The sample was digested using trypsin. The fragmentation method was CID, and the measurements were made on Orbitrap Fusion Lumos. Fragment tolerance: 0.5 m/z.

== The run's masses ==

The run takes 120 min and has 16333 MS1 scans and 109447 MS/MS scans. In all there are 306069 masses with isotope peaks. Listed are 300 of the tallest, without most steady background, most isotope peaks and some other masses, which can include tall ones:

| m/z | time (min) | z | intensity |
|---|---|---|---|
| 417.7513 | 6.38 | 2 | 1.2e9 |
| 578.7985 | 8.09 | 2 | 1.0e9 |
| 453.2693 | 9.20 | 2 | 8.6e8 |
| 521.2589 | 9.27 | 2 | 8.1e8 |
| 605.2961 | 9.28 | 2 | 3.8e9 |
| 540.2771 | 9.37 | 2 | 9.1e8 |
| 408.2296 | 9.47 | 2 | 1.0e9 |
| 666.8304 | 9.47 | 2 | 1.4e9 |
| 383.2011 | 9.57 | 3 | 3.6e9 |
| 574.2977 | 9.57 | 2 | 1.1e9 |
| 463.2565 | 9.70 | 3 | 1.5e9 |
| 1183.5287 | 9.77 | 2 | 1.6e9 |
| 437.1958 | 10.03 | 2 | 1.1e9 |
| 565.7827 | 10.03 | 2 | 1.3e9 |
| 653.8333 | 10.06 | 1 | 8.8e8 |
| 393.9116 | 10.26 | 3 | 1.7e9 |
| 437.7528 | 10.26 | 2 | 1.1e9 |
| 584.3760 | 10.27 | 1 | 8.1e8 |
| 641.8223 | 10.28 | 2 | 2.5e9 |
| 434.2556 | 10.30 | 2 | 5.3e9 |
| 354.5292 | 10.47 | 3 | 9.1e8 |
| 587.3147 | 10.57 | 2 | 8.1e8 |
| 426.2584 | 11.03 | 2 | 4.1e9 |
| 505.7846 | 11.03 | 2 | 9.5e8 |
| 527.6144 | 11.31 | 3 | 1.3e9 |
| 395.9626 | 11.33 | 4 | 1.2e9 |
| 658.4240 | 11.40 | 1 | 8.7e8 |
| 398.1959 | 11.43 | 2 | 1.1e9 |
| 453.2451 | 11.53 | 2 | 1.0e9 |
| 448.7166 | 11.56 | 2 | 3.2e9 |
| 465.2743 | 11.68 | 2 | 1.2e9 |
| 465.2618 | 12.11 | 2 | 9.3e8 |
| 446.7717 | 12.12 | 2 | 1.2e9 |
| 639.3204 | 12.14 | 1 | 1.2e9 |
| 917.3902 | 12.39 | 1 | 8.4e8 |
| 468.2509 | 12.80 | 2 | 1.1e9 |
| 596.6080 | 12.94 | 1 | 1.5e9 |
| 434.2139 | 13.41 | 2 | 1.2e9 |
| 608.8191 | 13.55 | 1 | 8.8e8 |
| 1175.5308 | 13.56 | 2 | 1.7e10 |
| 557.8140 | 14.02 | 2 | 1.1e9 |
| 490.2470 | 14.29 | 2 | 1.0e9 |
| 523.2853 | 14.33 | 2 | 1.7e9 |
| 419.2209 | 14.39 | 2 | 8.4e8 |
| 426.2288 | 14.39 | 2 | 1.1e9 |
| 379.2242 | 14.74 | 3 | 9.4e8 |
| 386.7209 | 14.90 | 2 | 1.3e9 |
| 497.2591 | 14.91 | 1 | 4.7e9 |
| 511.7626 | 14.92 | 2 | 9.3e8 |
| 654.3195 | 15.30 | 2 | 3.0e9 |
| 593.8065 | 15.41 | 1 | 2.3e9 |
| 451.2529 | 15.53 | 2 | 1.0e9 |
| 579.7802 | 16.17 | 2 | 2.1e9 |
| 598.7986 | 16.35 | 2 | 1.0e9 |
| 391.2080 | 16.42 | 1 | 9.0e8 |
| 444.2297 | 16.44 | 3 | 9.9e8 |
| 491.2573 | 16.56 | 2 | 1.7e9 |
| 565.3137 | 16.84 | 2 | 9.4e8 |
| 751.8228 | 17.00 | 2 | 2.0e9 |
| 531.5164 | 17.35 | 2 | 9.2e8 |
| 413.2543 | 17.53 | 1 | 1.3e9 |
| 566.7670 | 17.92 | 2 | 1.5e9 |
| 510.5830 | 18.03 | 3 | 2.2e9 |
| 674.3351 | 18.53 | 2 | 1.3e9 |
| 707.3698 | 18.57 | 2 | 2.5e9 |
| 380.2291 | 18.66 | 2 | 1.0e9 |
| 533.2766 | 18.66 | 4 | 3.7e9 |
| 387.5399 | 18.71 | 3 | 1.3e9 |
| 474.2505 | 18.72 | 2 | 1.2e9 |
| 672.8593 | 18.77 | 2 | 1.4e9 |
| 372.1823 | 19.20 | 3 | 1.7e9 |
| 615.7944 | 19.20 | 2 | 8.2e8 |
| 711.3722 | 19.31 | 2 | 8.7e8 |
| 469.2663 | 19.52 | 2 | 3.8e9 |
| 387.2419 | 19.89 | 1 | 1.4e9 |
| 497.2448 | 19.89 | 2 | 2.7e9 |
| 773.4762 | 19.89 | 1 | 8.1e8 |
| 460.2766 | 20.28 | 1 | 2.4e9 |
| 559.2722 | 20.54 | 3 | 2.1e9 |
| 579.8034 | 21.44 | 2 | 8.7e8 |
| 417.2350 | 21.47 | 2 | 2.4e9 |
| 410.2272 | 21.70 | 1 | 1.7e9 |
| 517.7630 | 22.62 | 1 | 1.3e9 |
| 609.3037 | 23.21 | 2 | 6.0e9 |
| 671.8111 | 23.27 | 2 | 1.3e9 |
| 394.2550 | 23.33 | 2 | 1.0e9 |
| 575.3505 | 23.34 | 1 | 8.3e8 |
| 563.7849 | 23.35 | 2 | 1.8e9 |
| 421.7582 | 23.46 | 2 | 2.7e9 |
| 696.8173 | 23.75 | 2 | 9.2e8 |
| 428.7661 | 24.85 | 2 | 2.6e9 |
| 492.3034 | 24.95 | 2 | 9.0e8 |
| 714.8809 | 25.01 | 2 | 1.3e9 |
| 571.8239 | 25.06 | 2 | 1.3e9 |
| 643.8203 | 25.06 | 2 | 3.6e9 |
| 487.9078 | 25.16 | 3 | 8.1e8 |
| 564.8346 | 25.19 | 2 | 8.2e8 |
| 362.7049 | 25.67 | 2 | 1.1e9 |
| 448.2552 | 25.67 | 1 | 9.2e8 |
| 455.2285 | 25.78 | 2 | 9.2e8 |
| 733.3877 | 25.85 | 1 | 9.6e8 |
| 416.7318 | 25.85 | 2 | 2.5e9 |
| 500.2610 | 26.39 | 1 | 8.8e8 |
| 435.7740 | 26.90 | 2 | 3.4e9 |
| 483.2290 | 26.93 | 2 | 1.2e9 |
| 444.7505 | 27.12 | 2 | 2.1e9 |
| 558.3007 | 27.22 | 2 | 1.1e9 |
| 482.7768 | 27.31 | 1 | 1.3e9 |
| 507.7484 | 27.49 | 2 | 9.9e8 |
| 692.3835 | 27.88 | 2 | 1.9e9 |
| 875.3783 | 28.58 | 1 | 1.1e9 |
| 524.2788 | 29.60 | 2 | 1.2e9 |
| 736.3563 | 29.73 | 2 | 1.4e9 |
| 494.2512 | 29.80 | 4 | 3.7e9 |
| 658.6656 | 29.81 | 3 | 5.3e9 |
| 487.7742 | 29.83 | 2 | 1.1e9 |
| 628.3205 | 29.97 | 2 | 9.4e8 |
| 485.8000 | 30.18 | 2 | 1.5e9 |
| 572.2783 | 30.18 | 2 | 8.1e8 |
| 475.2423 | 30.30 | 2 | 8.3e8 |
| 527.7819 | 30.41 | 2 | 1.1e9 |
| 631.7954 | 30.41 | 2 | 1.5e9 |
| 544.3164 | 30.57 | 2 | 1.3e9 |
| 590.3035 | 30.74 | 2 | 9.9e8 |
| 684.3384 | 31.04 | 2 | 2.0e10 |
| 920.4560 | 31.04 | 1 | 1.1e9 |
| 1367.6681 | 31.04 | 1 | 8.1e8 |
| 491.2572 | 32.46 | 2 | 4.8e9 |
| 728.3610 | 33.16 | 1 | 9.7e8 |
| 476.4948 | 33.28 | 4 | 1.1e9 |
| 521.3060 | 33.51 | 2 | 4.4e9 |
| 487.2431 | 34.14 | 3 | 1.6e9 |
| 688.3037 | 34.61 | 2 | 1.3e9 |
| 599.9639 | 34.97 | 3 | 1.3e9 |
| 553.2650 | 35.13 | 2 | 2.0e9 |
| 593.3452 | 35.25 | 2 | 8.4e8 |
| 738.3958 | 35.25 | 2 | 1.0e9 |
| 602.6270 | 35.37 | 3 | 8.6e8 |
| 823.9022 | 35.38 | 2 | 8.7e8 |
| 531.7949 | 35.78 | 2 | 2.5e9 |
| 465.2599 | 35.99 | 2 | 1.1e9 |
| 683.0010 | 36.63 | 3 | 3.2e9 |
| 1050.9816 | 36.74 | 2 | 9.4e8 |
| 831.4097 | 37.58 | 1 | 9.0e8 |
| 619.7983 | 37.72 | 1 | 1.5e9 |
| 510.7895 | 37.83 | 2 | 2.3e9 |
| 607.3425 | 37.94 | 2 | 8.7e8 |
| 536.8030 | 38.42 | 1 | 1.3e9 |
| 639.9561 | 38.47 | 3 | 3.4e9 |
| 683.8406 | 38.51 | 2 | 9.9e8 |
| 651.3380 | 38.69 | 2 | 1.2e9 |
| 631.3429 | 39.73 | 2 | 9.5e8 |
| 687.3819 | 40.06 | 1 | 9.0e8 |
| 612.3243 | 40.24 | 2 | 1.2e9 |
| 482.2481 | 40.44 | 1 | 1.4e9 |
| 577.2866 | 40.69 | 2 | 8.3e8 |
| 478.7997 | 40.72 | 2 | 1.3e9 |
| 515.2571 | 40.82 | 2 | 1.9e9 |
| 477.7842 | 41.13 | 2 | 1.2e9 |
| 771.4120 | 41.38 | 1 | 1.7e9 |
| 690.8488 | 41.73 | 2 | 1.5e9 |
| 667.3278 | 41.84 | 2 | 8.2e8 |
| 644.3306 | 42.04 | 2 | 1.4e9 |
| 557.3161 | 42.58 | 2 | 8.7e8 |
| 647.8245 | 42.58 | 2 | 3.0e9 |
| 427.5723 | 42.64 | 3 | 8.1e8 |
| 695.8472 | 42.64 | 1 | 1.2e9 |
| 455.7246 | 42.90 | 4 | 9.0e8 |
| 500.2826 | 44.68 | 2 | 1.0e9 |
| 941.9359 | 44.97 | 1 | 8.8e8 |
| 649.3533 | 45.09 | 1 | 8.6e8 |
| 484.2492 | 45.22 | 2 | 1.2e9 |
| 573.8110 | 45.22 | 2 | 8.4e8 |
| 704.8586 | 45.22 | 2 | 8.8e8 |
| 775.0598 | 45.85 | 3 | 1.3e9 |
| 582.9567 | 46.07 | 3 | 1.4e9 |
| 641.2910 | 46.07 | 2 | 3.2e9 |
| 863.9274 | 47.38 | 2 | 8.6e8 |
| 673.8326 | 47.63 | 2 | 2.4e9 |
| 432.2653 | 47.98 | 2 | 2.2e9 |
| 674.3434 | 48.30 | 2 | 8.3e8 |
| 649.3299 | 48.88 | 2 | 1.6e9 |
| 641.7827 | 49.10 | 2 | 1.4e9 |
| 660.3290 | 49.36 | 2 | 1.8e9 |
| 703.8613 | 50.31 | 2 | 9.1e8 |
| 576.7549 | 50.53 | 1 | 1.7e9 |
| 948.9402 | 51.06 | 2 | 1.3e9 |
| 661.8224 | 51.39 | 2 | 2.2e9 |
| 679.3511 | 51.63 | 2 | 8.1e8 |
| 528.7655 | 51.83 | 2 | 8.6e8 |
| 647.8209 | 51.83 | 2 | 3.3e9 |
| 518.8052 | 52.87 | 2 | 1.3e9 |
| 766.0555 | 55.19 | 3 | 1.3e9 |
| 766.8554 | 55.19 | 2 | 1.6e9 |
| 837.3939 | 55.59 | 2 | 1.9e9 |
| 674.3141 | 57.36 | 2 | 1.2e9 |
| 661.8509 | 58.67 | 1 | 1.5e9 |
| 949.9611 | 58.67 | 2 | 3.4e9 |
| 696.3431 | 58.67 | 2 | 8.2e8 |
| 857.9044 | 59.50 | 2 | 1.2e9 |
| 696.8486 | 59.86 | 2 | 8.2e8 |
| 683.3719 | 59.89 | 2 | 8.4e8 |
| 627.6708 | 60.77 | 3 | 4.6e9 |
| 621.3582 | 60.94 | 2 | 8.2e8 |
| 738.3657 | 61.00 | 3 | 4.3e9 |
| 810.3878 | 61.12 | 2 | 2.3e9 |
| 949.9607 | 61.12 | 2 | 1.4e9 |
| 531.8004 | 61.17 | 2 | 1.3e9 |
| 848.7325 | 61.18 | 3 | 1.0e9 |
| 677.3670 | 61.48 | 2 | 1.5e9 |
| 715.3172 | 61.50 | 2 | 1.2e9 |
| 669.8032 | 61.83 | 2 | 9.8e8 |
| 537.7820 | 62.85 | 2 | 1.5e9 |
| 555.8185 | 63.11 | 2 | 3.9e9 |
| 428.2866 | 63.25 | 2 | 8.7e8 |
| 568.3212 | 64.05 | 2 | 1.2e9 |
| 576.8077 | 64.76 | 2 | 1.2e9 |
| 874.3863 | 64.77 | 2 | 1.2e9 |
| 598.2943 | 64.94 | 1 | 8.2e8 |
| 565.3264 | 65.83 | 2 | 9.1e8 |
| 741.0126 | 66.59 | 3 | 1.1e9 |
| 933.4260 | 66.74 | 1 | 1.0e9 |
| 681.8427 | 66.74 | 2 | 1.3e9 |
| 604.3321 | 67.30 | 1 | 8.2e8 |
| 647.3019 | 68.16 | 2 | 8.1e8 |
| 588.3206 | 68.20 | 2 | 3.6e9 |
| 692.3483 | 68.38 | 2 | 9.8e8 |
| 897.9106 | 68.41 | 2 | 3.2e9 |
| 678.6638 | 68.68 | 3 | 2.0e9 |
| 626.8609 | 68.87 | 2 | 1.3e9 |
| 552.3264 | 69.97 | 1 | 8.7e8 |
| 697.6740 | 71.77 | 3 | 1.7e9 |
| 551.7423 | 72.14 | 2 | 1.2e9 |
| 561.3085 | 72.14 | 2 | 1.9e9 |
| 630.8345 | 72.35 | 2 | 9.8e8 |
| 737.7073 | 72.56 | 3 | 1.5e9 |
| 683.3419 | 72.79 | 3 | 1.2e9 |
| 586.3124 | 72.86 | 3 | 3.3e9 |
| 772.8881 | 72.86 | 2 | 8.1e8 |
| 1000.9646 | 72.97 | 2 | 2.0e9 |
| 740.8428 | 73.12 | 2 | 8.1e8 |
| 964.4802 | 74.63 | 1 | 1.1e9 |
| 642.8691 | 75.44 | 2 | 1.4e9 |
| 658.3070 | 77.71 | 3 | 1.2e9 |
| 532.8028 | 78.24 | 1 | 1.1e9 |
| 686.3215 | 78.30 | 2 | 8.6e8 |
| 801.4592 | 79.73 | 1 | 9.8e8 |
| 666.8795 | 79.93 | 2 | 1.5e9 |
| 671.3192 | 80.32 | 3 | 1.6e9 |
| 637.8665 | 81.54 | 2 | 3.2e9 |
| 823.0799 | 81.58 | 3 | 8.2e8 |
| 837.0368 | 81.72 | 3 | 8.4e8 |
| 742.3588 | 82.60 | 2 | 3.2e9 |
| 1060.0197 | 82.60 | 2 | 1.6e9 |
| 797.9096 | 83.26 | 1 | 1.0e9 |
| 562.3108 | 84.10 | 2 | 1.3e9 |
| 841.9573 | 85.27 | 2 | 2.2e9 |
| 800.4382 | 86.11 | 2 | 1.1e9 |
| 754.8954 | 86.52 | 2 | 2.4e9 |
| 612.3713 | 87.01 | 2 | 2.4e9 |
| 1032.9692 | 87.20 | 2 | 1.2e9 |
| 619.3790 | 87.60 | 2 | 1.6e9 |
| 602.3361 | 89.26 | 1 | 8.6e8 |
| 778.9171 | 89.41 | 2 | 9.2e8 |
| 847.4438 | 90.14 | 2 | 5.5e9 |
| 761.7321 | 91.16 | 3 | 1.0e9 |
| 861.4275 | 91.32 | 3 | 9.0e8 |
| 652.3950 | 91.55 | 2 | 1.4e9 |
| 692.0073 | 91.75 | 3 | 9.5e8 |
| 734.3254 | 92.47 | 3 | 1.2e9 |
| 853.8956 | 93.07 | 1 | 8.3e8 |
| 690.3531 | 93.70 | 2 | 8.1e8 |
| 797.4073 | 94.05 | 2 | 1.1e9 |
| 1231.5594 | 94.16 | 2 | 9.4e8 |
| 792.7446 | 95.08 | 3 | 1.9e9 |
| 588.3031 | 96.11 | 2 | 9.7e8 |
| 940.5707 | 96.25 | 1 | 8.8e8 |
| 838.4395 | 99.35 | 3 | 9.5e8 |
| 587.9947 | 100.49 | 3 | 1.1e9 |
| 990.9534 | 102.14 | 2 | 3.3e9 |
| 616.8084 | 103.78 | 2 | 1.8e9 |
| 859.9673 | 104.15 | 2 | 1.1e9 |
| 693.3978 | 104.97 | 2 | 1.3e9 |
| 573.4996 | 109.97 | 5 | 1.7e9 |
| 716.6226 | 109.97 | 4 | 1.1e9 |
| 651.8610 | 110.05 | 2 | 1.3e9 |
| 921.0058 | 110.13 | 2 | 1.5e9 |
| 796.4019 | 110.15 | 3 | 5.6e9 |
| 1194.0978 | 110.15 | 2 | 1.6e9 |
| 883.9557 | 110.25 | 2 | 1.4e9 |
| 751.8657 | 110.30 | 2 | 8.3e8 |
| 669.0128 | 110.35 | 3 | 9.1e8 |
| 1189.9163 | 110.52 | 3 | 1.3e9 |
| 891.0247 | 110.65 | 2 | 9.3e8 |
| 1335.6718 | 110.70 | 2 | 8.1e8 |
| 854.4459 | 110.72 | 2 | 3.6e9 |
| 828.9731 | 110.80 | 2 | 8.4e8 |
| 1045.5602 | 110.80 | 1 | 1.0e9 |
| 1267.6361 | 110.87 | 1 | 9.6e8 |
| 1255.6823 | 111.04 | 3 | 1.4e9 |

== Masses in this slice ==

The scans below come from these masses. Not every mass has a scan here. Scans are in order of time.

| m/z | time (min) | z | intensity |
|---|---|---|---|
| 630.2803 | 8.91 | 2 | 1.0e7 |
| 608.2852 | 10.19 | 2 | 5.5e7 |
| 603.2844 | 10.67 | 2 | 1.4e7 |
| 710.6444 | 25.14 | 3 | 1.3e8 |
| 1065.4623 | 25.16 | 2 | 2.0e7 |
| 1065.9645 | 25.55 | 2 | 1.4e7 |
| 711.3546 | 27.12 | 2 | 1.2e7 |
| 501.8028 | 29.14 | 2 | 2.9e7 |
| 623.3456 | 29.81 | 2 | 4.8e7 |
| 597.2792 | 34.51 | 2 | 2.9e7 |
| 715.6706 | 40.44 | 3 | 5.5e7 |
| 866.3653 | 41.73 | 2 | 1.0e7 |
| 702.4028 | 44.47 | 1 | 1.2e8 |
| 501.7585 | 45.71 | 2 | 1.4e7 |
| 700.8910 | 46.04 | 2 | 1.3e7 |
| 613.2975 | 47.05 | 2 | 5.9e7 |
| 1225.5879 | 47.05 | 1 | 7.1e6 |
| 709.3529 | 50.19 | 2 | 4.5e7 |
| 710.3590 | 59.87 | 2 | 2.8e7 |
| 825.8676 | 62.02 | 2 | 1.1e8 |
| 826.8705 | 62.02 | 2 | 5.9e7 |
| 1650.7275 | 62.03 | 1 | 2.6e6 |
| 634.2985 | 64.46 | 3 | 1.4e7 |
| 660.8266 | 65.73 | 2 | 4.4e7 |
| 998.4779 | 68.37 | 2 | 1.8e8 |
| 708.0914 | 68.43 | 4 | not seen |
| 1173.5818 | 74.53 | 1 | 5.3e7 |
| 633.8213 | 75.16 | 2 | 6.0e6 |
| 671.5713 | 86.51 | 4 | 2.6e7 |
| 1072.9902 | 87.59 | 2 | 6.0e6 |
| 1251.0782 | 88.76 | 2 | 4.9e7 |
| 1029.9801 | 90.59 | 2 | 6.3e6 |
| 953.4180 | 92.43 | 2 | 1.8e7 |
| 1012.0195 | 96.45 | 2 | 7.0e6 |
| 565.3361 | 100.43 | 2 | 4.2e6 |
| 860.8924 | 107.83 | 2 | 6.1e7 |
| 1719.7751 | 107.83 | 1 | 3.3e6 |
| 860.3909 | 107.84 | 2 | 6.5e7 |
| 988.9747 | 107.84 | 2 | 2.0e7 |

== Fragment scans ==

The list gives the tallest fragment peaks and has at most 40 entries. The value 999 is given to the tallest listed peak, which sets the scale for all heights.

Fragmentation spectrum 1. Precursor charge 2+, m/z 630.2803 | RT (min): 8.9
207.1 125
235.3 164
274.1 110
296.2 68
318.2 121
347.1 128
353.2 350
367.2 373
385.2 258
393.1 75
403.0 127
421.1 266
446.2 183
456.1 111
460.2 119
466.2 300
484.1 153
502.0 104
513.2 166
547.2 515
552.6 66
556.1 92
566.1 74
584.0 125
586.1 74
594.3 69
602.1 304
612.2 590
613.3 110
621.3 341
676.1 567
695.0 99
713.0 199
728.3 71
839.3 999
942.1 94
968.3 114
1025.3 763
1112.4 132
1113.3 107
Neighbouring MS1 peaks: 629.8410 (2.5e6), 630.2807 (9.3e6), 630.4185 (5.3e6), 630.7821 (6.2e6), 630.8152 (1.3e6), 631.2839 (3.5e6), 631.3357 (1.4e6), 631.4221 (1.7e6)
Annotation:
ion	m/z
y4+	318.2
y5+	446.2
y6+	547.2
y7+	676.1
y8+	839.3
y9+	968.3
y10+	1025.3
y10++	513.2
y11+	1112.4
b4+	421.1
b6+	713.0
b11+	1113.3
b4-H2O+	403.0
b5-H2O+	566.1
a2+	207.1
a4+	393.1
a5+	556.1
b3-H2O+ or y6++	274.1
parent-H2O++	621.3
Candidates: {"FSGEYETQGGGK": "99%"}

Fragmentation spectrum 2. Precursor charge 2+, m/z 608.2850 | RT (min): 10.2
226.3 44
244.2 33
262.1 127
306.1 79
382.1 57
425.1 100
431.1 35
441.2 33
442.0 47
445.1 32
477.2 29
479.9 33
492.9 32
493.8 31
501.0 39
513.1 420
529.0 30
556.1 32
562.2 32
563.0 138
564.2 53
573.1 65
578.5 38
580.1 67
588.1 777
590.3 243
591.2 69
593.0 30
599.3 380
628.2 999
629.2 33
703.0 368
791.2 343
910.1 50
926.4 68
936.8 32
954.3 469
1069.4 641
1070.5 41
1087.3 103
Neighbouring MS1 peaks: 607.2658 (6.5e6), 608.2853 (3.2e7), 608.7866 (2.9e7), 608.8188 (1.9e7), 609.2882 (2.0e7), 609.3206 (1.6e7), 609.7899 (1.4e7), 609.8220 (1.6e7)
Annotation:
ion	m/z
y2+	262.1
y3+	425.1
y4+	588.1
y5+	703.0
b4+	513.1
b5+	628.2
b6+	791.2
b7+	954.3
b8+	1069.4
a7+	926.4
parent-H2O++	599.3
b5+ iso1	629.2
b8+ iso1	1070.5
Candidates: {"RQLDDYYN(deam)K": "99%"}

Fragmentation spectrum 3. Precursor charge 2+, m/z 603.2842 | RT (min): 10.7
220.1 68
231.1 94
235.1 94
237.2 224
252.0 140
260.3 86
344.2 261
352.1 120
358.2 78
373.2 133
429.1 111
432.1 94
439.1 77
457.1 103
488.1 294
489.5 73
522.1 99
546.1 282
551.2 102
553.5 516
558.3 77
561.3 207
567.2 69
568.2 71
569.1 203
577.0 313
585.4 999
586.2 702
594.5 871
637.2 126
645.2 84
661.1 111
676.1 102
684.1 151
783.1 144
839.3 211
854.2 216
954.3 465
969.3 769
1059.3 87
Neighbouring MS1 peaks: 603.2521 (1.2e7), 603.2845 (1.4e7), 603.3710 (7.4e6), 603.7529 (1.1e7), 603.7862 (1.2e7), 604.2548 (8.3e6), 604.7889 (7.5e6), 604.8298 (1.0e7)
Annotation:
ion	m/z
y4+	569.1
y5+	684.1
y6+	783.1
y7+	854.2
y8+	969.3
y9++	553.5
b3+	352.1
b5+	522.1
b6+	637.2
b9+	1059.3
y4-H2O+	551.2
b2-NH3+	220.1
parent-H2O++	594.5
Candidates: {"VHDAVDYMQK": "99%"}

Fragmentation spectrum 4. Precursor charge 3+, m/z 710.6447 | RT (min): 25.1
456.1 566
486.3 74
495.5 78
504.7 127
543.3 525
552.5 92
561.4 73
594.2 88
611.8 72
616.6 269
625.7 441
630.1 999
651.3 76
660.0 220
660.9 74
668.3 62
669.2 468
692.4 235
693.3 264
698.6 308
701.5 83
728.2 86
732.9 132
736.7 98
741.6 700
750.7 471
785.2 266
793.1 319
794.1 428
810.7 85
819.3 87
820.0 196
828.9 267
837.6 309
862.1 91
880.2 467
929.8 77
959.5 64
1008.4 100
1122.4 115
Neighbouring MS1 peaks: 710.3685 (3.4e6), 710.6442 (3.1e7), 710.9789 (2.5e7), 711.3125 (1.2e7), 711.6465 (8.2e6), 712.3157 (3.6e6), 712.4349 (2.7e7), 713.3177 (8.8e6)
Annotation:
ion	m/z
y4+	456.1
y5+	543.3
y6+	630.1
y7+	793.1
y8+	880.2
y9+	1008.4
y9++	504.7
b8+	959.5
b9+	1122.4
b9++	561.4
b10++	625.7
b11++	669.2
b12++	750.7
b13++	794.1
b14++	837.6
b16++	929.8
y9-H2O++	495.5
b9-H2O++	552.5
b10-H2O++	616.6
b12-H2O++	741.6
b13-H2O++	785.2
b14-H2O++	828.9
Candidates: {"SGC(nem)VRDDTYQSYSSPSPR": "90%"}

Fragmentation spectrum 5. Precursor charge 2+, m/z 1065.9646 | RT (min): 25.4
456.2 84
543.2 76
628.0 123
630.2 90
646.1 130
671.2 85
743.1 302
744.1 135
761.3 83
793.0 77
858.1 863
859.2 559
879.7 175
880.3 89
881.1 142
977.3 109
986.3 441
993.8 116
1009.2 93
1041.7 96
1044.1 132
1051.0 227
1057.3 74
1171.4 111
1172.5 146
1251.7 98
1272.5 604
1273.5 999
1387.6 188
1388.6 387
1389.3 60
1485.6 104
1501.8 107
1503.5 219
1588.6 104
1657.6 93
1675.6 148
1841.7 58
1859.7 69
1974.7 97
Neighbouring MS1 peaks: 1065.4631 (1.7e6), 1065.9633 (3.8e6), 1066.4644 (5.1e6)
Against scan 4, this peptide measures about 1.00 Da heavier. Shared peaks include that scan's y4+, y5+, y6+, y7+ and y8+.
Annotation:
ion	m/z
y4+	456.2
y5+	543.2
y6+	630.2
y7+	793.0
y8+	880.3
y9+	1009.2
y10+	1172.5
y11+	1273.5
y12+	1388.6
y13+	1503.5
y16++	993.8
b5+	628.0
b6+	743.1
b7+	858.1
b10+	1251.7
b13+	1588.6
b14+	1675.6
b16+	1859.7
y13-H2O+	1485.6
b14-H2O+	1657.6
b16-H2O+	1841.7
b6+ iso1	744.1
b7+ iso1	859.2
Candidates: {"SGC(nem)VRDDTYQ(deam)SYSSPSPR": "90%"}

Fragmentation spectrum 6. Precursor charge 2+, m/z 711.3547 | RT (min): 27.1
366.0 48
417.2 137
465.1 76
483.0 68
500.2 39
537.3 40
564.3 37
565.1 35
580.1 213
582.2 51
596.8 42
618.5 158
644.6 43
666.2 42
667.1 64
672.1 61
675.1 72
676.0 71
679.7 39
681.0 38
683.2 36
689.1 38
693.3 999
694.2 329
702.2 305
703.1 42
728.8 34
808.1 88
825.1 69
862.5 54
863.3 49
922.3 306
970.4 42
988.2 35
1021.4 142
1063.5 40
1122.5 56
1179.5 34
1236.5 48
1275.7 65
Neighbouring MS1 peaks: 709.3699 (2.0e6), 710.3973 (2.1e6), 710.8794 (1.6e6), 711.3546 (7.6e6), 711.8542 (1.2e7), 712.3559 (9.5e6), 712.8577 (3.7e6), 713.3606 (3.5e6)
Annotation:
ion	m/z
y4+	417.2
y5+	580.1
y6+	693.3
y7+	808.1
y8+	922.3
y9+	1021.4
y10+	1122.5
y11+	1179.5
y12+	1236.5
y12++	618.5
b6+	500.2
b6-NH3+	483.0
b10-NH3+	988.2
parent-H2O++	702.2
y6+ iso1	694.2
Candidates: {"ANGGTVNDLYGNVK": "99%"}

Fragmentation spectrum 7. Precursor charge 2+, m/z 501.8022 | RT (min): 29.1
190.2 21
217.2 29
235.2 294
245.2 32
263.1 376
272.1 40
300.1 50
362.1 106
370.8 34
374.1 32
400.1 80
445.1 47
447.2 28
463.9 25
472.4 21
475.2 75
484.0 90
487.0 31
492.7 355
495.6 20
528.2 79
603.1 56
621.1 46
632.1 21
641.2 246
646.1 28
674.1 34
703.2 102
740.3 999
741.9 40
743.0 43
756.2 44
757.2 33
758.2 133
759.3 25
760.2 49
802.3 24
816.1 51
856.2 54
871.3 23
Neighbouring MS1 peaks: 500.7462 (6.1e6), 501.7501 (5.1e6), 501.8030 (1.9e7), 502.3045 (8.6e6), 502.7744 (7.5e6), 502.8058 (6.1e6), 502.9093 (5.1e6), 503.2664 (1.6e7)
Annotation:
ion	m/z
y4+	400.1
y5+	528.2
y6+	641.2
y7+	740.3
b2+	263.1
b3+	362.1
b4+	475.2
b5+	603.1
b2-H2O+	245.2
a2+	235.2
parent-H2O++	492.7
Candidates: {"YVVIQPGVK": "99%"}

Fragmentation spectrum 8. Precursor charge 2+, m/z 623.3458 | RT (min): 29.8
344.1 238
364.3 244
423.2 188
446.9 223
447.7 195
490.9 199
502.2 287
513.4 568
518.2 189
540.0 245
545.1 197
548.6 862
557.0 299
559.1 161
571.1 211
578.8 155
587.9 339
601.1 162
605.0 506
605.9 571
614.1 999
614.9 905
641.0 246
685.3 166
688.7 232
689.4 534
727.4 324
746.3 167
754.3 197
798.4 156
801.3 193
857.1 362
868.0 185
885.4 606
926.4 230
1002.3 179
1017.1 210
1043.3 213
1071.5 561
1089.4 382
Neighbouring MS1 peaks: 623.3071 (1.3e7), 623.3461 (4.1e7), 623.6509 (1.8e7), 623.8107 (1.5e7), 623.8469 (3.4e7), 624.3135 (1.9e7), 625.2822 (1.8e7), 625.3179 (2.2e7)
Annotation:
ion	m/z
y4+	557.0
y5+	685.3
y6+	798.4
y7+	926.4
y8+	1089.4
y8++	545.1
b5+	689.4
b7+	885.4
b8+	1071.5
y2-NH3+	344.1
parent-H2O++	614.1
Candidates: {"RYQIQPVWR": "98%"}

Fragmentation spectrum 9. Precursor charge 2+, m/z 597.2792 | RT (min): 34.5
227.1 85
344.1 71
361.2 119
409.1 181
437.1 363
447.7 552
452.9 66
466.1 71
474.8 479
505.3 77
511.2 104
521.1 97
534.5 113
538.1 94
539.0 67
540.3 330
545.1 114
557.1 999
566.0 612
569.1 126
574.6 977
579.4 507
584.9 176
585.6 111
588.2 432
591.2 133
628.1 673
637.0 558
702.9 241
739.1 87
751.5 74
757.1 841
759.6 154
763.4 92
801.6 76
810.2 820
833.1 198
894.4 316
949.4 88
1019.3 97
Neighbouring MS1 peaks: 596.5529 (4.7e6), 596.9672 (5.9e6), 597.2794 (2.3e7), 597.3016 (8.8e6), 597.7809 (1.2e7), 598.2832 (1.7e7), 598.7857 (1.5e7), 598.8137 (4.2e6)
Annotation:
ion	m/z
y2+	361.2
y4+	557.1
y5+	628.1
y6+	757.1
y7+	894.4
y7++	447.7
b3+	437.1
b4+	566.0
b5+	637.0
b7+	833.1
b8+	1019.3
y2-NH3+	344.1
y6-H2O+	739.1
a3+	409.1
a4+	538.1
parent-H2O++	588.2
Candidates: {"C(nem)AHEAPVWR": "99%"}

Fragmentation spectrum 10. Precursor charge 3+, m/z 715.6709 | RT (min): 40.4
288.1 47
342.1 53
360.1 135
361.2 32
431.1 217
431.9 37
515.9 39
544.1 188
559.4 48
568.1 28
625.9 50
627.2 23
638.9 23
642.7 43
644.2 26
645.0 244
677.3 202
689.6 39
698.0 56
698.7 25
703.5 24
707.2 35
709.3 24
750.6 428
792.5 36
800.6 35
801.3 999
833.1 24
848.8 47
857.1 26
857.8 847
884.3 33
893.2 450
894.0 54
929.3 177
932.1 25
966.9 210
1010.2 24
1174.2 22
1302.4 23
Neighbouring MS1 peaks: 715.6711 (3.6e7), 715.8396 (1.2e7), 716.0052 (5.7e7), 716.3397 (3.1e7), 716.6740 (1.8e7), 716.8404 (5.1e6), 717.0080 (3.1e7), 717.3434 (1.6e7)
Annotation:
ion	m/z
y2+	288.1
y9++	568.1
y10++	625.9
y11++	707.2
y12++	750.6
y14++	857.8
y15++	893.2
y16++	966.9
y17+++	677.3
b3+	360.1
b4+	431.1
b5+	544.1
b9+	1010.2
b16++	929.3
y9-H2O++	559.4
y14-H2O++	848.8
b3-H2O+	342.1
b6-H2O+	627.2
y16+++ or b6+	645.0
y13++ or b14++	801.3
b3+ iso1	361.2
b4+ iso1	431.9
Candidates: {"DPFAITSYDQTHHSQEIR": "99%"}

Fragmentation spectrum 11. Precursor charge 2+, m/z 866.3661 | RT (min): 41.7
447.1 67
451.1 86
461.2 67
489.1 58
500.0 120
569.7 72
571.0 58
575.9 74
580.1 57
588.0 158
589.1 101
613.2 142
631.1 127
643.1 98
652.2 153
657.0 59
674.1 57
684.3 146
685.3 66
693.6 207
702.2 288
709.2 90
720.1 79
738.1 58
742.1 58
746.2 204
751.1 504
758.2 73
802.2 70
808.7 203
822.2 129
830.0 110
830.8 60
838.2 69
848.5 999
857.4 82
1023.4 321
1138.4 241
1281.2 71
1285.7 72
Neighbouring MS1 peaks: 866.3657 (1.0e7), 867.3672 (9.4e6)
Annotation:
ion	m/z
y3+	451.1
y4+	588.0
y6+	746.2
y8+	1023.4
y9+	1138.4
y9++	569.7
y10++	643.1
y11++	693.6
y12++	751.1
y13++	808.7
b4+	447.1
b6+	709.2
b11+	1281.2
y4-NH3+	571.0
b5-H2O+	575.9
parent-H2O++	857.4
Candidates: {"DDDTFDYNGTHYIR": "99%"}

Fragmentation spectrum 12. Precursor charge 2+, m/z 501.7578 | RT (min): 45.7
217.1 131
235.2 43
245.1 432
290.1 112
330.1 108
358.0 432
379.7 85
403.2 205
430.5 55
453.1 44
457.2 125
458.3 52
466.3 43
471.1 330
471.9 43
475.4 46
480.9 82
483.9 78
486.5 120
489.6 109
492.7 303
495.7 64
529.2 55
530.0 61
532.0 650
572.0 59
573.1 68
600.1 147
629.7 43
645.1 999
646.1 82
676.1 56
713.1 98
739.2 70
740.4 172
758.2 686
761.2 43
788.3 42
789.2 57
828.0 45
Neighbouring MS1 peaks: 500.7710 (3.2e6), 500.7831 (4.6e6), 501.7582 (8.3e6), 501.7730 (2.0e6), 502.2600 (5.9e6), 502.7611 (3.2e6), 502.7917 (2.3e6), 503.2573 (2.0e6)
Annotation:
ion	m/z
y2+	290.1
y3+	403.2
y4+	532.0
y5+	645.1
y6+	758.2
y6++	379.7
b2+	245.1
b3+	358.0
b4+	471.1
b5+	600.1
b6+	713.1
b7+	828.0
y6-H2O+	740.4
b4-H2O+	453.1
a2+	217.1
a3+	330.1
a5+	572.0
parent-H2O++	492.7
b4+ iso1	471.9
y5+ iso1	646.1
Candidates: {"DEILELDR": "99%"}

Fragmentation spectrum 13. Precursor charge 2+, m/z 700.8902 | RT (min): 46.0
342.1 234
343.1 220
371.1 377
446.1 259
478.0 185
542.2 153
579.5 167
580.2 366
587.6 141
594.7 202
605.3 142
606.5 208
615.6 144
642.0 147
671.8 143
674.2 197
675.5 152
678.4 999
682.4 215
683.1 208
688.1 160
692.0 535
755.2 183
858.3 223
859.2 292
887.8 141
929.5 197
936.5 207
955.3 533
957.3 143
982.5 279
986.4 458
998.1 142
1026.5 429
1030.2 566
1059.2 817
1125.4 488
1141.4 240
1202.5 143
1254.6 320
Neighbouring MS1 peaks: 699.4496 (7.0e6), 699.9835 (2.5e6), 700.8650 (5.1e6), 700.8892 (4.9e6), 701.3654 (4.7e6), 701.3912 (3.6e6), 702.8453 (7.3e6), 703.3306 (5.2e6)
Annotation:
ion	m/z
y4+	446.1
y10+	1030.2
b3+	371.1
b6+	642.0
b7+	755.2
b9+	955.3
b10+	1026.5
b11+	1125.4
b12+	1254.6
parent-H2O++	692.0
Candidates: {"RVDGLTLAEAVEK": "70%"}

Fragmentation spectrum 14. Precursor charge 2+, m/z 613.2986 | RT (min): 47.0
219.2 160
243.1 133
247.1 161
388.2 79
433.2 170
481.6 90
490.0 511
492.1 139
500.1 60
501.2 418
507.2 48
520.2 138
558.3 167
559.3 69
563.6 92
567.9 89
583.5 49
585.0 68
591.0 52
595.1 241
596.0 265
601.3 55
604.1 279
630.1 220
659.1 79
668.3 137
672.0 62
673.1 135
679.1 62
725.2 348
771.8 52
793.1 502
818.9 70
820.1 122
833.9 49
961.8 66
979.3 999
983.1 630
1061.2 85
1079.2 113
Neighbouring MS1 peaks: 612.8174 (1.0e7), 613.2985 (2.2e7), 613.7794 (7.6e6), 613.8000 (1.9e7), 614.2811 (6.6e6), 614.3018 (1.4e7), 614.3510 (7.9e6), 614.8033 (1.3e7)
Annotation:
ion	m/z
y4+	501.2
y5+	630.1
y6+	793.1
y7+	979.3
y7++	490.0
y8++	563.6
b2+	247.1
b3+	433.2
b4+	596.0
b5+	725.2
b8+	1079.2
y6-H2O++	388.2
b8-H2O+	1061.2
a2+	219.2
parent-H2O++	604.1
Candidates: {"VFWYEPEQK": "90%"}

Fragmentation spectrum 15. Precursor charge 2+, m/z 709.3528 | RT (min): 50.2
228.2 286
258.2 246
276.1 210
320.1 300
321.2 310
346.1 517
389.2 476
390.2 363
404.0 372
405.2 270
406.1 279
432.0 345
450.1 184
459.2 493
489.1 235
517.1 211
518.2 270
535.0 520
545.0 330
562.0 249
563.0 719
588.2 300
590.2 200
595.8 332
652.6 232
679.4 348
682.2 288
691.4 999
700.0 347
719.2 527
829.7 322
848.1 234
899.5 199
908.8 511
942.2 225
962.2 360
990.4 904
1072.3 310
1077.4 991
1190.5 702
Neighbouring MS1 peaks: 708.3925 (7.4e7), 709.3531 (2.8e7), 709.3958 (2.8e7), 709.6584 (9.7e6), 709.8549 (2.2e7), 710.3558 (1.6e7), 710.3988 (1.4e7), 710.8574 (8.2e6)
Annotation:
ion	m/z
y3+	346.1
y4+	459.2
y5+	588.2
y6+	719.2
y7+	848.1
y8+	962.2
y9+	1077.4
y10+	1190.5
y10++	595.8
y11++	652.6
b2+	228.2
b9+	1072.3
b6-NH3+	682.2
b8-NH3+	942.2
parent-H2O++	700.0
Candidates: {"LNIDNEMEIAQK": "99%"}

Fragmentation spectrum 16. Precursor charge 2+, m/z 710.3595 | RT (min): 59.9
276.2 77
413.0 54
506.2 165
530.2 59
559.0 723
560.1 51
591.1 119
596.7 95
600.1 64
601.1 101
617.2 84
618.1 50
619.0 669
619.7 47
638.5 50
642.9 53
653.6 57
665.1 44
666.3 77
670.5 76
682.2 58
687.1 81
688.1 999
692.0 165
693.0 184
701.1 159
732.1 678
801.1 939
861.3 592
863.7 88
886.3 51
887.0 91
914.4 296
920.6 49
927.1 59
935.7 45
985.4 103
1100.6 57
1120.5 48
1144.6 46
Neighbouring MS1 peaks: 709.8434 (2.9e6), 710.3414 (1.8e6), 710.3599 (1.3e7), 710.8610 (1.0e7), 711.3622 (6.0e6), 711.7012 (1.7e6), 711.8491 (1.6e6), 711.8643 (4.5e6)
Annotation:
ion	m/z
y2+	276.2
y5+	559.0
y6+	688.1
y7+	801.1
y8+	914.4
y9+	985.4
y11++	600.1
b5+	506.2
b6+	619.0
b7+	732.1
b8+	861.3
b6-H2O+	601.1
a6+ or y11-H2O++	591.1
parent-H2O++	701.1
y5+ iso1	560.1
Candidates: {"GYVDAIIEPADTR": "99%"}

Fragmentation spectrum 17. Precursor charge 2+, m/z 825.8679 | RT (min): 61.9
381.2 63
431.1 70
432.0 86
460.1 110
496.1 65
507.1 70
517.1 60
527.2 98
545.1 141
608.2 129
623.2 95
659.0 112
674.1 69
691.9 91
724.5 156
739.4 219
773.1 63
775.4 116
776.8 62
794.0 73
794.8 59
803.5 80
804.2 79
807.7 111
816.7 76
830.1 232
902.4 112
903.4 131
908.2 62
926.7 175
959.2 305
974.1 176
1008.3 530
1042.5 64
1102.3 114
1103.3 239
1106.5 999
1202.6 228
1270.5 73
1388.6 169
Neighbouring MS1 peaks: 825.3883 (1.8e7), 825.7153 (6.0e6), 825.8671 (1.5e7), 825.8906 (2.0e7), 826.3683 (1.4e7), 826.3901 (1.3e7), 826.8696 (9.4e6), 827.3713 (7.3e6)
Annotation:
ion	m/z
y3+	381.2
y4+	496.1
y5+	659.0
y6+	773.1
y7+	830.1
y8+	959.2
y9+	1106.5
y12++	724.5
y13++	775.4
b4+	432.0
b5+	545.1
b6+	691.9
b11+	1270.5
b5-H2O+	527.2
b6-H2O+	674.1
b7-NH3+	804.2
b9-H2O+	974.1
a5+	517.1
parent-H2O++	816.7
Candidates: {"TTNDIFEGNYDFSK": "99%"}

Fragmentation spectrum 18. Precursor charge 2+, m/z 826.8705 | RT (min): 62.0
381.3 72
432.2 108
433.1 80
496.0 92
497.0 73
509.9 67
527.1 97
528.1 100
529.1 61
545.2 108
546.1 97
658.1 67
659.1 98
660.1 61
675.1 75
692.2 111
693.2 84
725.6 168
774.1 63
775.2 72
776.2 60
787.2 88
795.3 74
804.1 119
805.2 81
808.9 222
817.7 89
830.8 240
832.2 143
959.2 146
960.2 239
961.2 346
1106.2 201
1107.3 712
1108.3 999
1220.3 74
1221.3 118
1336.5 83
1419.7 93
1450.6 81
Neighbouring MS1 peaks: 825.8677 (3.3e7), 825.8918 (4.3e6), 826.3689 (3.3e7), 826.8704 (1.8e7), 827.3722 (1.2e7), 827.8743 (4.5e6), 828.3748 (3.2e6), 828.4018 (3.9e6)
Annotation:
ion	m/z
y3+	381.3
y4+	496.0
y5+	659.1
y8+	959.2
y9+	1106.2
y13++	775.2
b4+	432.2
b5+	545.2
b6+	692.2
b5-H2O+	527.1
b5-NH3+	528.1
b6-NH3+	675.1
b7-NH3+	804.1
Candidates: {"TTNDIFEGNYDFSK at M+2": "98%"}

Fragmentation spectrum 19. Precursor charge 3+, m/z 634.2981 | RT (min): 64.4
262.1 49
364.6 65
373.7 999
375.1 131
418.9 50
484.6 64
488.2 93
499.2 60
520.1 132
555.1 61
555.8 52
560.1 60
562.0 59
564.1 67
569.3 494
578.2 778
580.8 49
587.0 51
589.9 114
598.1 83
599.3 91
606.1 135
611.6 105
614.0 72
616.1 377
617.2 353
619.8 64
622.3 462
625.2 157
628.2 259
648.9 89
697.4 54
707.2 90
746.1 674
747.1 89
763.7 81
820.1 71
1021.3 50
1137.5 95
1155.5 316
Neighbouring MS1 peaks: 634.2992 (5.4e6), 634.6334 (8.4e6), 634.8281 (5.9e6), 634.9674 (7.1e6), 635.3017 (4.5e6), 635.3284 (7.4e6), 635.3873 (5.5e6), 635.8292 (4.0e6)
Annotation:
ion	m/z
y4+	520.1
y6+	746.1
y6++	373.7
y12++	707.2
y13++	763.7
b3+	262.1
b4+	375.1
b5+	488.2
b9++	499.2
b11+	1155.5
b11++	578.2
b11-H2O+	1137.5
b11-H2O++	569.3
parent-H2O+++	628.2
y6+ iso1	747.1
Candidates: {"GGFILAHWDGTPETEDR": "99%"}

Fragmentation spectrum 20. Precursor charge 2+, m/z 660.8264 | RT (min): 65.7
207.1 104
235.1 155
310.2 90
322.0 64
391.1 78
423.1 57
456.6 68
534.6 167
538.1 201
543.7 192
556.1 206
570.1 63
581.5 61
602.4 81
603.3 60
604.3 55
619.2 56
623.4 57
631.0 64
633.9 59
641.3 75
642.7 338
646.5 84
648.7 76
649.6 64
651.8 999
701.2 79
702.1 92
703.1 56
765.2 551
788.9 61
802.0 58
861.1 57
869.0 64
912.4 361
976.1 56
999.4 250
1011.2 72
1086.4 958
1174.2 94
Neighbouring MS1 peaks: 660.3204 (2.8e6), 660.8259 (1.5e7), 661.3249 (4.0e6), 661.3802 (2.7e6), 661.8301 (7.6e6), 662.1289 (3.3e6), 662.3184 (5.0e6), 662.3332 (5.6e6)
Annotation:
ion	m/z
y2+	310.2
y3+	423.1
y6+	765.2
y7+	912.4
y7++	456.6
y8+	999.4
y9+	1086.4
y9++	543.7
b2+	235.1
b3+	322.0
b5+	556.1
b9+	1011.2
b10+	1174.2
y9-H2O++	534.6
b4-H2O+	391.1
a2+	207.1
a6+	641.3
y4+ or b5-H2O+	538.1
parent-H2O++	651.8
Candidates: {"YASSFINDLYK": "99%"}

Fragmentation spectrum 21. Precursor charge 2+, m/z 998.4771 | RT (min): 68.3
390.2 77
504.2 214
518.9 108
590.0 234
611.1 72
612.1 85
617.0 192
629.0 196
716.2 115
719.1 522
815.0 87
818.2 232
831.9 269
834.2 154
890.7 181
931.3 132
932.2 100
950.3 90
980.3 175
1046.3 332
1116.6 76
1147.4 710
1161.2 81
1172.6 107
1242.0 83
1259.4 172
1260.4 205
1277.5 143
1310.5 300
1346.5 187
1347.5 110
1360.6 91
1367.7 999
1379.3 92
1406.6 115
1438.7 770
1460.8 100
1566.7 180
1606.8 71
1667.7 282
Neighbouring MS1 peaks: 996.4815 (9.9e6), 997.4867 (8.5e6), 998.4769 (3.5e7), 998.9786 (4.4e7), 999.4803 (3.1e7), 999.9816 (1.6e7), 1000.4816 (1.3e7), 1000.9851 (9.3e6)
Annotation:
ion	m/z
y4+	390.2
y5+	518.9
y6+	590.0
y7+	719.1
y8+	818.2
y9+	931.3
y10+	1046.3
y11+	1147.4
y12+	1310.5
y13+	1367.7
y14+	1438.7
y15+	1566.7
y16+	1667.7
y16++	834.2
y17++	890.7
b6+	629.0
b9+	950.3
b12+	1277.5
b13+	1406.6
b15+	1606.8
b6-H2O+	611.1
b6-NH3+	612.1
b12-H2O+	1259.4
b12-NH3+	1260.4
y9+ iso1	932.2
Candidates: {"NTLTQAGYTDLVEAEDGAK": "99%"}

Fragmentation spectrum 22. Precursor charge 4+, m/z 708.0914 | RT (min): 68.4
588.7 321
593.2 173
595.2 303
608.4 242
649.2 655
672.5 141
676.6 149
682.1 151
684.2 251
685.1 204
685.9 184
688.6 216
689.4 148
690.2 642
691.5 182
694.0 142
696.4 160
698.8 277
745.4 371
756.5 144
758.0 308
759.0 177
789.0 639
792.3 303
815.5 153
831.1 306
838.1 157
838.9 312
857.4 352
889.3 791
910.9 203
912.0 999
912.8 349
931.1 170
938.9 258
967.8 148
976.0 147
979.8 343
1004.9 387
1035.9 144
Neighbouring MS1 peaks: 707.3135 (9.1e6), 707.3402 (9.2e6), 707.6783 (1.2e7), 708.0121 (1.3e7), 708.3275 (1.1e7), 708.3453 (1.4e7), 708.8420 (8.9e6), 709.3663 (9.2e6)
Annotation:
ion	m/z
y4+	595.2
b11++	593.2
b16++	756.5
b17++	792.3
b18++	857.4
b20++	979.8
b21++	1035.9
Candidates: {"RVHVATYQAASGAGAAAMDELYEQYR at M+1": "65%"}

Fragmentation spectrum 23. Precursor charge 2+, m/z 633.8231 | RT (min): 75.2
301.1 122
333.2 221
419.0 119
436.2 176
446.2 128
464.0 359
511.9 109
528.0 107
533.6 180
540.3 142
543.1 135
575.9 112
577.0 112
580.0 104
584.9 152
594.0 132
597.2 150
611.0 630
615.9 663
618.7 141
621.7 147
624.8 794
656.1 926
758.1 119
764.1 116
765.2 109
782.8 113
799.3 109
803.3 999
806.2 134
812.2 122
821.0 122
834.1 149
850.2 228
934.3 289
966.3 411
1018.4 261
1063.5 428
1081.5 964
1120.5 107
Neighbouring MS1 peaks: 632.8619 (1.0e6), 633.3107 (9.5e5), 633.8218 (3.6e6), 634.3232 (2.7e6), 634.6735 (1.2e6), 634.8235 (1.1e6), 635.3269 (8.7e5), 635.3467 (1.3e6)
Annotation:
ion	m/z
y3+	333.2
y4+	446.2
y6+	656.1
y7+	803.3
y8+	966.3
y9+	1081.5
b3+	301.1
b4+	464.0
b5+	611.0
b8+	934.3
b9+	1063.5
b10+	1120.5
b5-NH3+	594.0
a4+	436.2
parent-H2O++	624.8
Candidates: {"GQDYFPLLEGK": "99%"}

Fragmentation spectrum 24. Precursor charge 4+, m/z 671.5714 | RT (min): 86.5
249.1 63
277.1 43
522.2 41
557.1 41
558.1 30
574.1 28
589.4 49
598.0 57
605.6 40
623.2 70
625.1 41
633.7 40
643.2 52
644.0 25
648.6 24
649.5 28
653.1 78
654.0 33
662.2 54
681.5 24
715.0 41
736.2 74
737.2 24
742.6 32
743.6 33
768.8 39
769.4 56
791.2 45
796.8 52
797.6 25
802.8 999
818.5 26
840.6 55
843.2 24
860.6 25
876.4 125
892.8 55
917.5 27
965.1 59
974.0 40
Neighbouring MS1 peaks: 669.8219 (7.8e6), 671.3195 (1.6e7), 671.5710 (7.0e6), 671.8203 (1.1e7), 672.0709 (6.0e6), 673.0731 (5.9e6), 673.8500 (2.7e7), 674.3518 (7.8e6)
Annotation:
ion	m/z
y4+	522.2
y5+	623.2
y14++	860.6
y20+++	802.8
b2+	277.1
b6+	791.2
b15++	917.5
b16++	974.0
a2+	249.1
Candidates: {"YLTGQC(nem)GDSHDRDLFIITNFNK at M+1": "90%"}

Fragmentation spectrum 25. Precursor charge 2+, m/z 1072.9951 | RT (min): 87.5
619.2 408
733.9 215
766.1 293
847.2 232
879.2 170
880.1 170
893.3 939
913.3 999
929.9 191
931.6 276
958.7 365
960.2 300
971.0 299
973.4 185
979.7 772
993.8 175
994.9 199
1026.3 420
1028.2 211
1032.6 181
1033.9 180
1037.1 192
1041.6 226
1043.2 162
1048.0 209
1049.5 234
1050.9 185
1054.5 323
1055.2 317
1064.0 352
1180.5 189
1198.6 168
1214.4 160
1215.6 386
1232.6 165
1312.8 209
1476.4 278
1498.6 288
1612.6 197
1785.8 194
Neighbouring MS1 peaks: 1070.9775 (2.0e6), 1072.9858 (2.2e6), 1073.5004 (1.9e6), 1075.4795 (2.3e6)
Annotation:
ion	m/z
y7+	619.2
y8+	766.1
y9+	913.3
y10+	1026.3
y12+	1198.6
y13+	1312.8
y15+	1498.6
y16+	1612.6
y18++	929.9
b10+	1048.0
b12+	1232.6
y12-H2O+	1180.5
b12-H2O+	1214.4
parent-H2O++	1064.0
Candidates: {"ANTDMNGENTAIFFGLSGTGK": "99%"}

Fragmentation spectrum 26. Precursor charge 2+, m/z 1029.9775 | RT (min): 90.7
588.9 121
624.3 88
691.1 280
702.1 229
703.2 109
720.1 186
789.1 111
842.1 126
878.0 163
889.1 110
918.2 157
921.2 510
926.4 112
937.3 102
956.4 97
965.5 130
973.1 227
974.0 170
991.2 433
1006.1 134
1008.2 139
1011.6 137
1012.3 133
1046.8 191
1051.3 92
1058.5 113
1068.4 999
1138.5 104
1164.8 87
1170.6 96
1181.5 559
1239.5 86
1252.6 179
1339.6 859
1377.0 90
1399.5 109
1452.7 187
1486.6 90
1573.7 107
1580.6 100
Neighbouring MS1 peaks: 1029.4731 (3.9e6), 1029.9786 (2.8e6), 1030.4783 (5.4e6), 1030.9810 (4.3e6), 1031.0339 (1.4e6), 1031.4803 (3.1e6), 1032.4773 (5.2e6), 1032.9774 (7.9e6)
Annotation:
ion	m/z
y6+	691.1
y8+	921.2
y9+	1068.4
y10+	1181.5
y11+	1252.6
y12+	1339.6
y13+	1452.7
y14+	1580.6
y17++	965.5
b6+	720.1
b9+	991.2
b10+	1138.5
b11+	1239.5
y9-NH3+	1051.3
b5-H2O+	588.9
b6-H2O+	702.1
b7-H2O+	789.1
Candidates: {"EGYEQISAIFTETADQEK": "99%"}

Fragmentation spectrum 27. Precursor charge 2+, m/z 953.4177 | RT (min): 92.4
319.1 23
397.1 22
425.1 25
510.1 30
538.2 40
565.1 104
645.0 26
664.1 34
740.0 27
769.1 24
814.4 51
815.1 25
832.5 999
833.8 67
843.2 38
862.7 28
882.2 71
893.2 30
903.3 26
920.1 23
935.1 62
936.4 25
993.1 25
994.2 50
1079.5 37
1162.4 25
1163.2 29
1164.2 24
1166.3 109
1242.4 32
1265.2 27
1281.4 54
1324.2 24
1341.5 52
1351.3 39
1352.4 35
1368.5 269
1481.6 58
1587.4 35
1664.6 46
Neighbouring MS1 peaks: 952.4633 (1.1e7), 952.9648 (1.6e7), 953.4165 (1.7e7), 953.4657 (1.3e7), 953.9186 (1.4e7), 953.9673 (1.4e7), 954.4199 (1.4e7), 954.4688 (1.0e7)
Annotation:
ion	m/z
y2+	319.1
y4+	565.1
y5+	664.1
y7+	893.2
y9+	1079.5
y10+	1166.3
y11+	1281.4
y12+	1368.5
y13+	1481.6
b4+	425.1
b5+	538.2
b12+	1242.4
b13+	1341.5
b15+	1587.4
y12-NH3+	1351.3
a4+	397.1
a5+	510.1
y12-NH3+ iso1	1352.4
Candidates: {"GYGFISDSEGNDVFVHY": "99%"}

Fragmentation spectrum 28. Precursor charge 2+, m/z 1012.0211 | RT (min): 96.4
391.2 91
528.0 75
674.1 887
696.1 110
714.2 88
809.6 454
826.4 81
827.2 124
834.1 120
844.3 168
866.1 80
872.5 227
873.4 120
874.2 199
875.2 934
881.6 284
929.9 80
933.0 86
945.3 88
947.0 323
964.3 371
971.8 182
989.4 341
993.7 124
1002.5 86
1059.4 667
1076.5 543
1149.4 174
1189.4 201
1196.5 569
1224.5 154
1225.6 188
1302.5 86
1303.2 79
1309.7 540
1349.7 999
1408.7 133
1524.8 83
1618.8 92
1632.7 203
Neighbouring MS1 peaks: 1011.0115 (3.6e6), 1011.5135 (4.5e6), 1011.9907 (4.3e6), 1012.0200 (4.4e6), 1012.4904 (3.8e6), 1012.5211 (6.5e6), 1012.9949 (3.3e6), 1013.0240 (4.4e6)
Annotation:
ion	m/z
y3+	391.2
y6+	674.1
y8+	844.3
y9+	945.3
y10+	1002.5
y11+	1059.4
y12+	1196.5
y13+	1309.7
y14+	1408.7
y16+	1618.8
y16++	809.6
y17++	875.2
y18++	933.0
b7+	714.2
b9+	964.3
b14+	1349.7
b17+	1632.7
y8-H2O+	826.4
b19-H2O++	929.9
b7-H2O+ or y14-H2O++	696.1
Candidates: {"TGDMPLVLHGGTGIPADMIK": "99%"}

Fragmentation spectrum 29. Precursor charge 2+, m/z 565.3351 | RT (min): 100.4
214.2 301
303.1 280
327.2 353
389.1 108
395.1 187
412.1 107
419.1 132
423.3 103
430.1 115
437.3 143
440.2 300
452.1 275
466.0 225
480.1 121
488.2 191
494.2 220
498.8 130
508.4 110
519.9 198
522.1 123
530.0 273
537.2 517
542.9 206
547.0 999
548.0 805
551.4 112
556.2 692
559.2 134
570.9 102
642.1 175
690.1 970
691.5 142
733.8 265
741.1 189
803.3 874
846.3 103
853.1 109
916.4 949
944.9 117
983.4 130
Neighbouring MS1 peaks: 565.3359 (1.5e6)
Annotation:
ion	m/z
y3+	389.1
y4+	488.2
y5+	559.2
y6+	690.1
y7+	803.3
y8+	916.4
b2+	214.2
b3+	327.2
b4+	440.2
b6+	642.1
b9+	983.4
b4-NH3+	423.3
a4+	412.1
parent-H2O++	556.2
Candidates: {"VNLLMAVLEK": "99%"}

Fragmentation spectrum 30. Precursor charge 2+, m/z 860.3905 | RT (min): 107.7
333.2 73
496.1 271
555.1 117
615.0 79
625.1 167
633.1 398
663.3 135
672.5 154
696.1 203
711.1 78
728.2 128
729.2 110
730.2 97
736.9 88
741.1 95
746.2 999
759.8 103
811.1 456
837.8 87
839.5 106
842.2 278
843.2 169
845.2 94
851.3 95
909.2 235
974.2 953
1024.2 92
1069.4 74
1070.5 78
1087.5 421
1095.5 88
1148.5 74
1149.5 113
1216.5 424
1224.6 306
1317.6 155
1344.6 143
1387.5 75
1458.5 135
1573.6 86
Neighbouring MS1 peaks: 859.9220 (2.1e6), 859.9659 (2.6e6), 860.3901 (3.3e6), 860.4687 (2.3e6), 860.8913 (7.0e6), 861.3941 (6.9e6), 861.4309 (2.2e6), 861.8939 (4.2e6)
Annotation:
ion	m/z
y3+	333.2
y4+	496.1
y5+	625.1
y6+	696.1
y7+	811.1
y8+	974.2
y9+	1087.5
y10+	1216.5
y11+	1344.6
y11++	672.5
b5+	633.1
b6+	746.2
b7+	909.2
b8+	1024.2
b9+	1095.5
b10+	1224.6
b11+	1387.5
b12+	1458.5
b13+	1573.6
y9-H2O+	1069.4
y9-NH3+	1070.5
b5-H2O+	615.0
b6-H2O+	728.2
parent-H2O++	851.3
Candidates: {"DIFQEIYDAEYADK": "99%"}

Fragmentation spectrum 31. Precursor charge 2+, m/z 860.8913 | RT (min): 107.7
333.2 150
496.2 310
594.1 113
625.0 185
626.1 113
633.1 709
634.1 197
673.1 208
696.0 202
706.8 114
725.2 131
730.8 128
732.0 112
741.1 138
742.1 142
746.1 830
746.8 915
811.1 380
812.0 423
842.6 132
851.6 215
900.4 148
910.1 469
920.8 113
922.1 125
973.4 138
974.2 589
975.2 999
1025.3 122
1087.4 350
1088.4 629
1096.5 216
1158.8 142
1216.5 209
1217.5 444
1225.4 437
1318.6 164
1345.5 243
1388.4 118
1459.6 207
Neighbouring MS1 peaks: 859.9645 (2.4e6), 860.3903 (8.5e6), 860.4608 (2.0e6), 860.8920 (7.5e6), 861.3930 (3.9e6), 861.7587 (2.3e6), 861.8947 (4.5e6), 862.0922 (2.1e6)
Against scan 30, the neutral mass is about 1.00 Da heavier. Recurring here: that scan's y3+, y4+, y5+, y6+, y7+, y8+, y9+ and y10+.
Annotation:
ion	m/z
y3+	333.2
y4+	496.2
y5+	625.0
y6+	696.0
y7+	811.1
y8+	974.2
y9+	1087.4
y10+	1216.5
y11+	1345.5
y11++	673.1
y12++	746.8
b7+	910.1
b8+	1025.3
b9+	1096.5
b10+	1225.4
b11+	1388.4
b12+	1459.6
parent-H2O++	851.6
Candidates: {"DIFQ(deam)EIYDAEYADK": "85%"}

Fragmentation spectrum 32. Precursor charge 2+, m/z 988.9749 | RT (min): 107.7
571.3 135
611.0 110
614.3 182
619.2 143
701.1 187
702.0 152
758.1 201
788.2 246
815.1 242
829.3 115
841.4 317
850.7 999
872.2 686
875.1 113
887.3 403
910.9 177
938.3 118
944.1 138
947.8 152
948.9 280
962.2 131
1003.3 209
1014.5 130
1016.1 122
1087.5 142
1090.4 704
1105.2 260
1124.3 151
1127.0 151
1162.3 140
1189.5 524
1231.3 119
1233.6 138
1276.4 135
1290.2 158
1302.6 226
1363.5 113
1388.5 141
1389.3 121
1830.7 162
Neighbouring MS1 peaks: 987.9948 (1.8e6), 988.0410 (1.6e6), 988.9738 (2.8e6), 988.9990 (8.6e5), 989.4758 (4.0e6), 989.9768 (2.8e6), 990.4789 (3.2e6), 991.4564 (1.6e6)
Annotation:
ion	m/z
y6+	614.3
y7+	701.1
y8+	758.1
y9+	815.1
y10+	872.2
y11+	1003.3
y12+	1090.4
y13+	1189.5
y14+	1302.6
y17++	850.7
b6+	788.2
b7+	887.3
b9+	1105.2
b10+	1162.3
b12+	1276.4
b13+	1363.5
b18+	1830.7
b9-H2O+	1087.5
Candidates: {"FEPDWIVSMGGGSPIDAAK": "99%"}

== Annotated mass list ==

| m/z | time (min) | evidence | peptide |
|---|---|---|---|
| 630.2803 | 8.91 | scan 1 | FSGEYETQGGGK |
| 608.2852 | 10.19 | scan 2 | RQLDDYYN(deam)K |
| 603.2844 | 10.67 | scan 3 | VHDAVDYMQK |
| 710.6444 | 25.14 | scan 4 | SGC(nem)VRDDTYQSYSSPSPR |
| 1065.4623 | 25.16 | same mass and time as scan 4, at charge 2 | SGC(nem)VRDDTYQSYSSPSPR |
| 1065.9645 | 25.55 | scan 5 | SGC(nem)VRDDTYQ(deam)SYSSPSPR |
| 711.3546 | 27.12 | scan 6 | ANGGTVNDLYGNVK |
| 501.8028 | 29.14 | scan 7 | YVVIQPGVK |
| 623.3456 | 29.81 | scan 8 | RYQIQPVWR |
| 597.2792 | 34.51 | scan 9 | C(nem)AHEAPVWR |
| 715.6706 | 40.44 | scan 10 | DPFAITSYDQTHHSQEIR |
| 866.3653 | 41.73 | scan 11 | DDDTFDYNGTHYIR |
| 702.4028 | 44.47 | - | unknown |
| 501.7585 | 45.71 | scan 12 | DEILELDR |
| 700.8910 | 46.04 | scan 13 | RVDGLTLAEAVEK (uncertain) |
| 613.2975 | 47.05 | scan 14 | VFWYEPEQK |
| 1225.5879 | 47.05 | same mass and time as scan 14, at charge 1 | VFWYEPEQK |
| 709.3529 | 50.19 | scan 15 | LNIDNEMEIAQK |
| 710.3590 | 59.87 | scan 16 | GYVDAIIEPADTR |
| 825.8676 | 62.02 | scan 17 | TTNDIFEGNYDFSK |
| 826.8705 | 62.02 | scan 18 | TTNDIFEGNYDFSK at M+2 |
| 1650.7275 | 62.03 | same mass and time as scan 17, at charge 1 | TTNDIFEGNYDFSK |
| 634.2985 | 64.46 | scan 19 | GGFILAHWDGTPETEDR |
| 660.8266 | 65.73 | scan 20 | YASSFINDLYK |
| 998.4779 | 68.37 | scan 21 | NTLTQAGYTDLVEAEDGAK |
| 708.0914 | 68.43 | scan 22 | RVHVATYQAASGAGAAAMDELYEQYR at M+1 (uncertain) |
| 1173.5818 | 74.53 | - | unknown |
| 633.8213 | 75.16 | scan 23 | GQDYFPLLEGK |
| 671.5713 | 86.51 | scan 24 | YLTGQC(nem)GDSHDRDLFIITNFNK at M+1 |
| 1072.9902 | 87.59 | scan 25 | ANTDMNGENTAIFFGLSGTGK |
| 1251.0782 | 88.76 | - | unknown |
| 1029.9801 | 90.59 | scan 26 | EGYEQISAIFTETADQEK |
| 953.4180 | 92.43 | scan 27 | GYGFISDSEGNDVFVHY |
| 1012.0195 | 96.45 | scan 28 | TGDMPLVLHGGTGIPADMIK |
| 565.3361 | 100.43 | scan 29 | VNLLMAVLEK |
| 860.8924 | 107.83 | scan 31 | DIFQ(deam)EIYDAEYADK |
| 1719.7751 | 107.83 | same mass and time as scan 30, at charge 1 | DIFQEIYDAEYADK |
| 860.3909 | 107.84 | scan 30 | DIFQEIYDAEYADK |
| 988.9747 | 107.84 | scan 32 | FEPDWIVSMGGGSPIDAAK |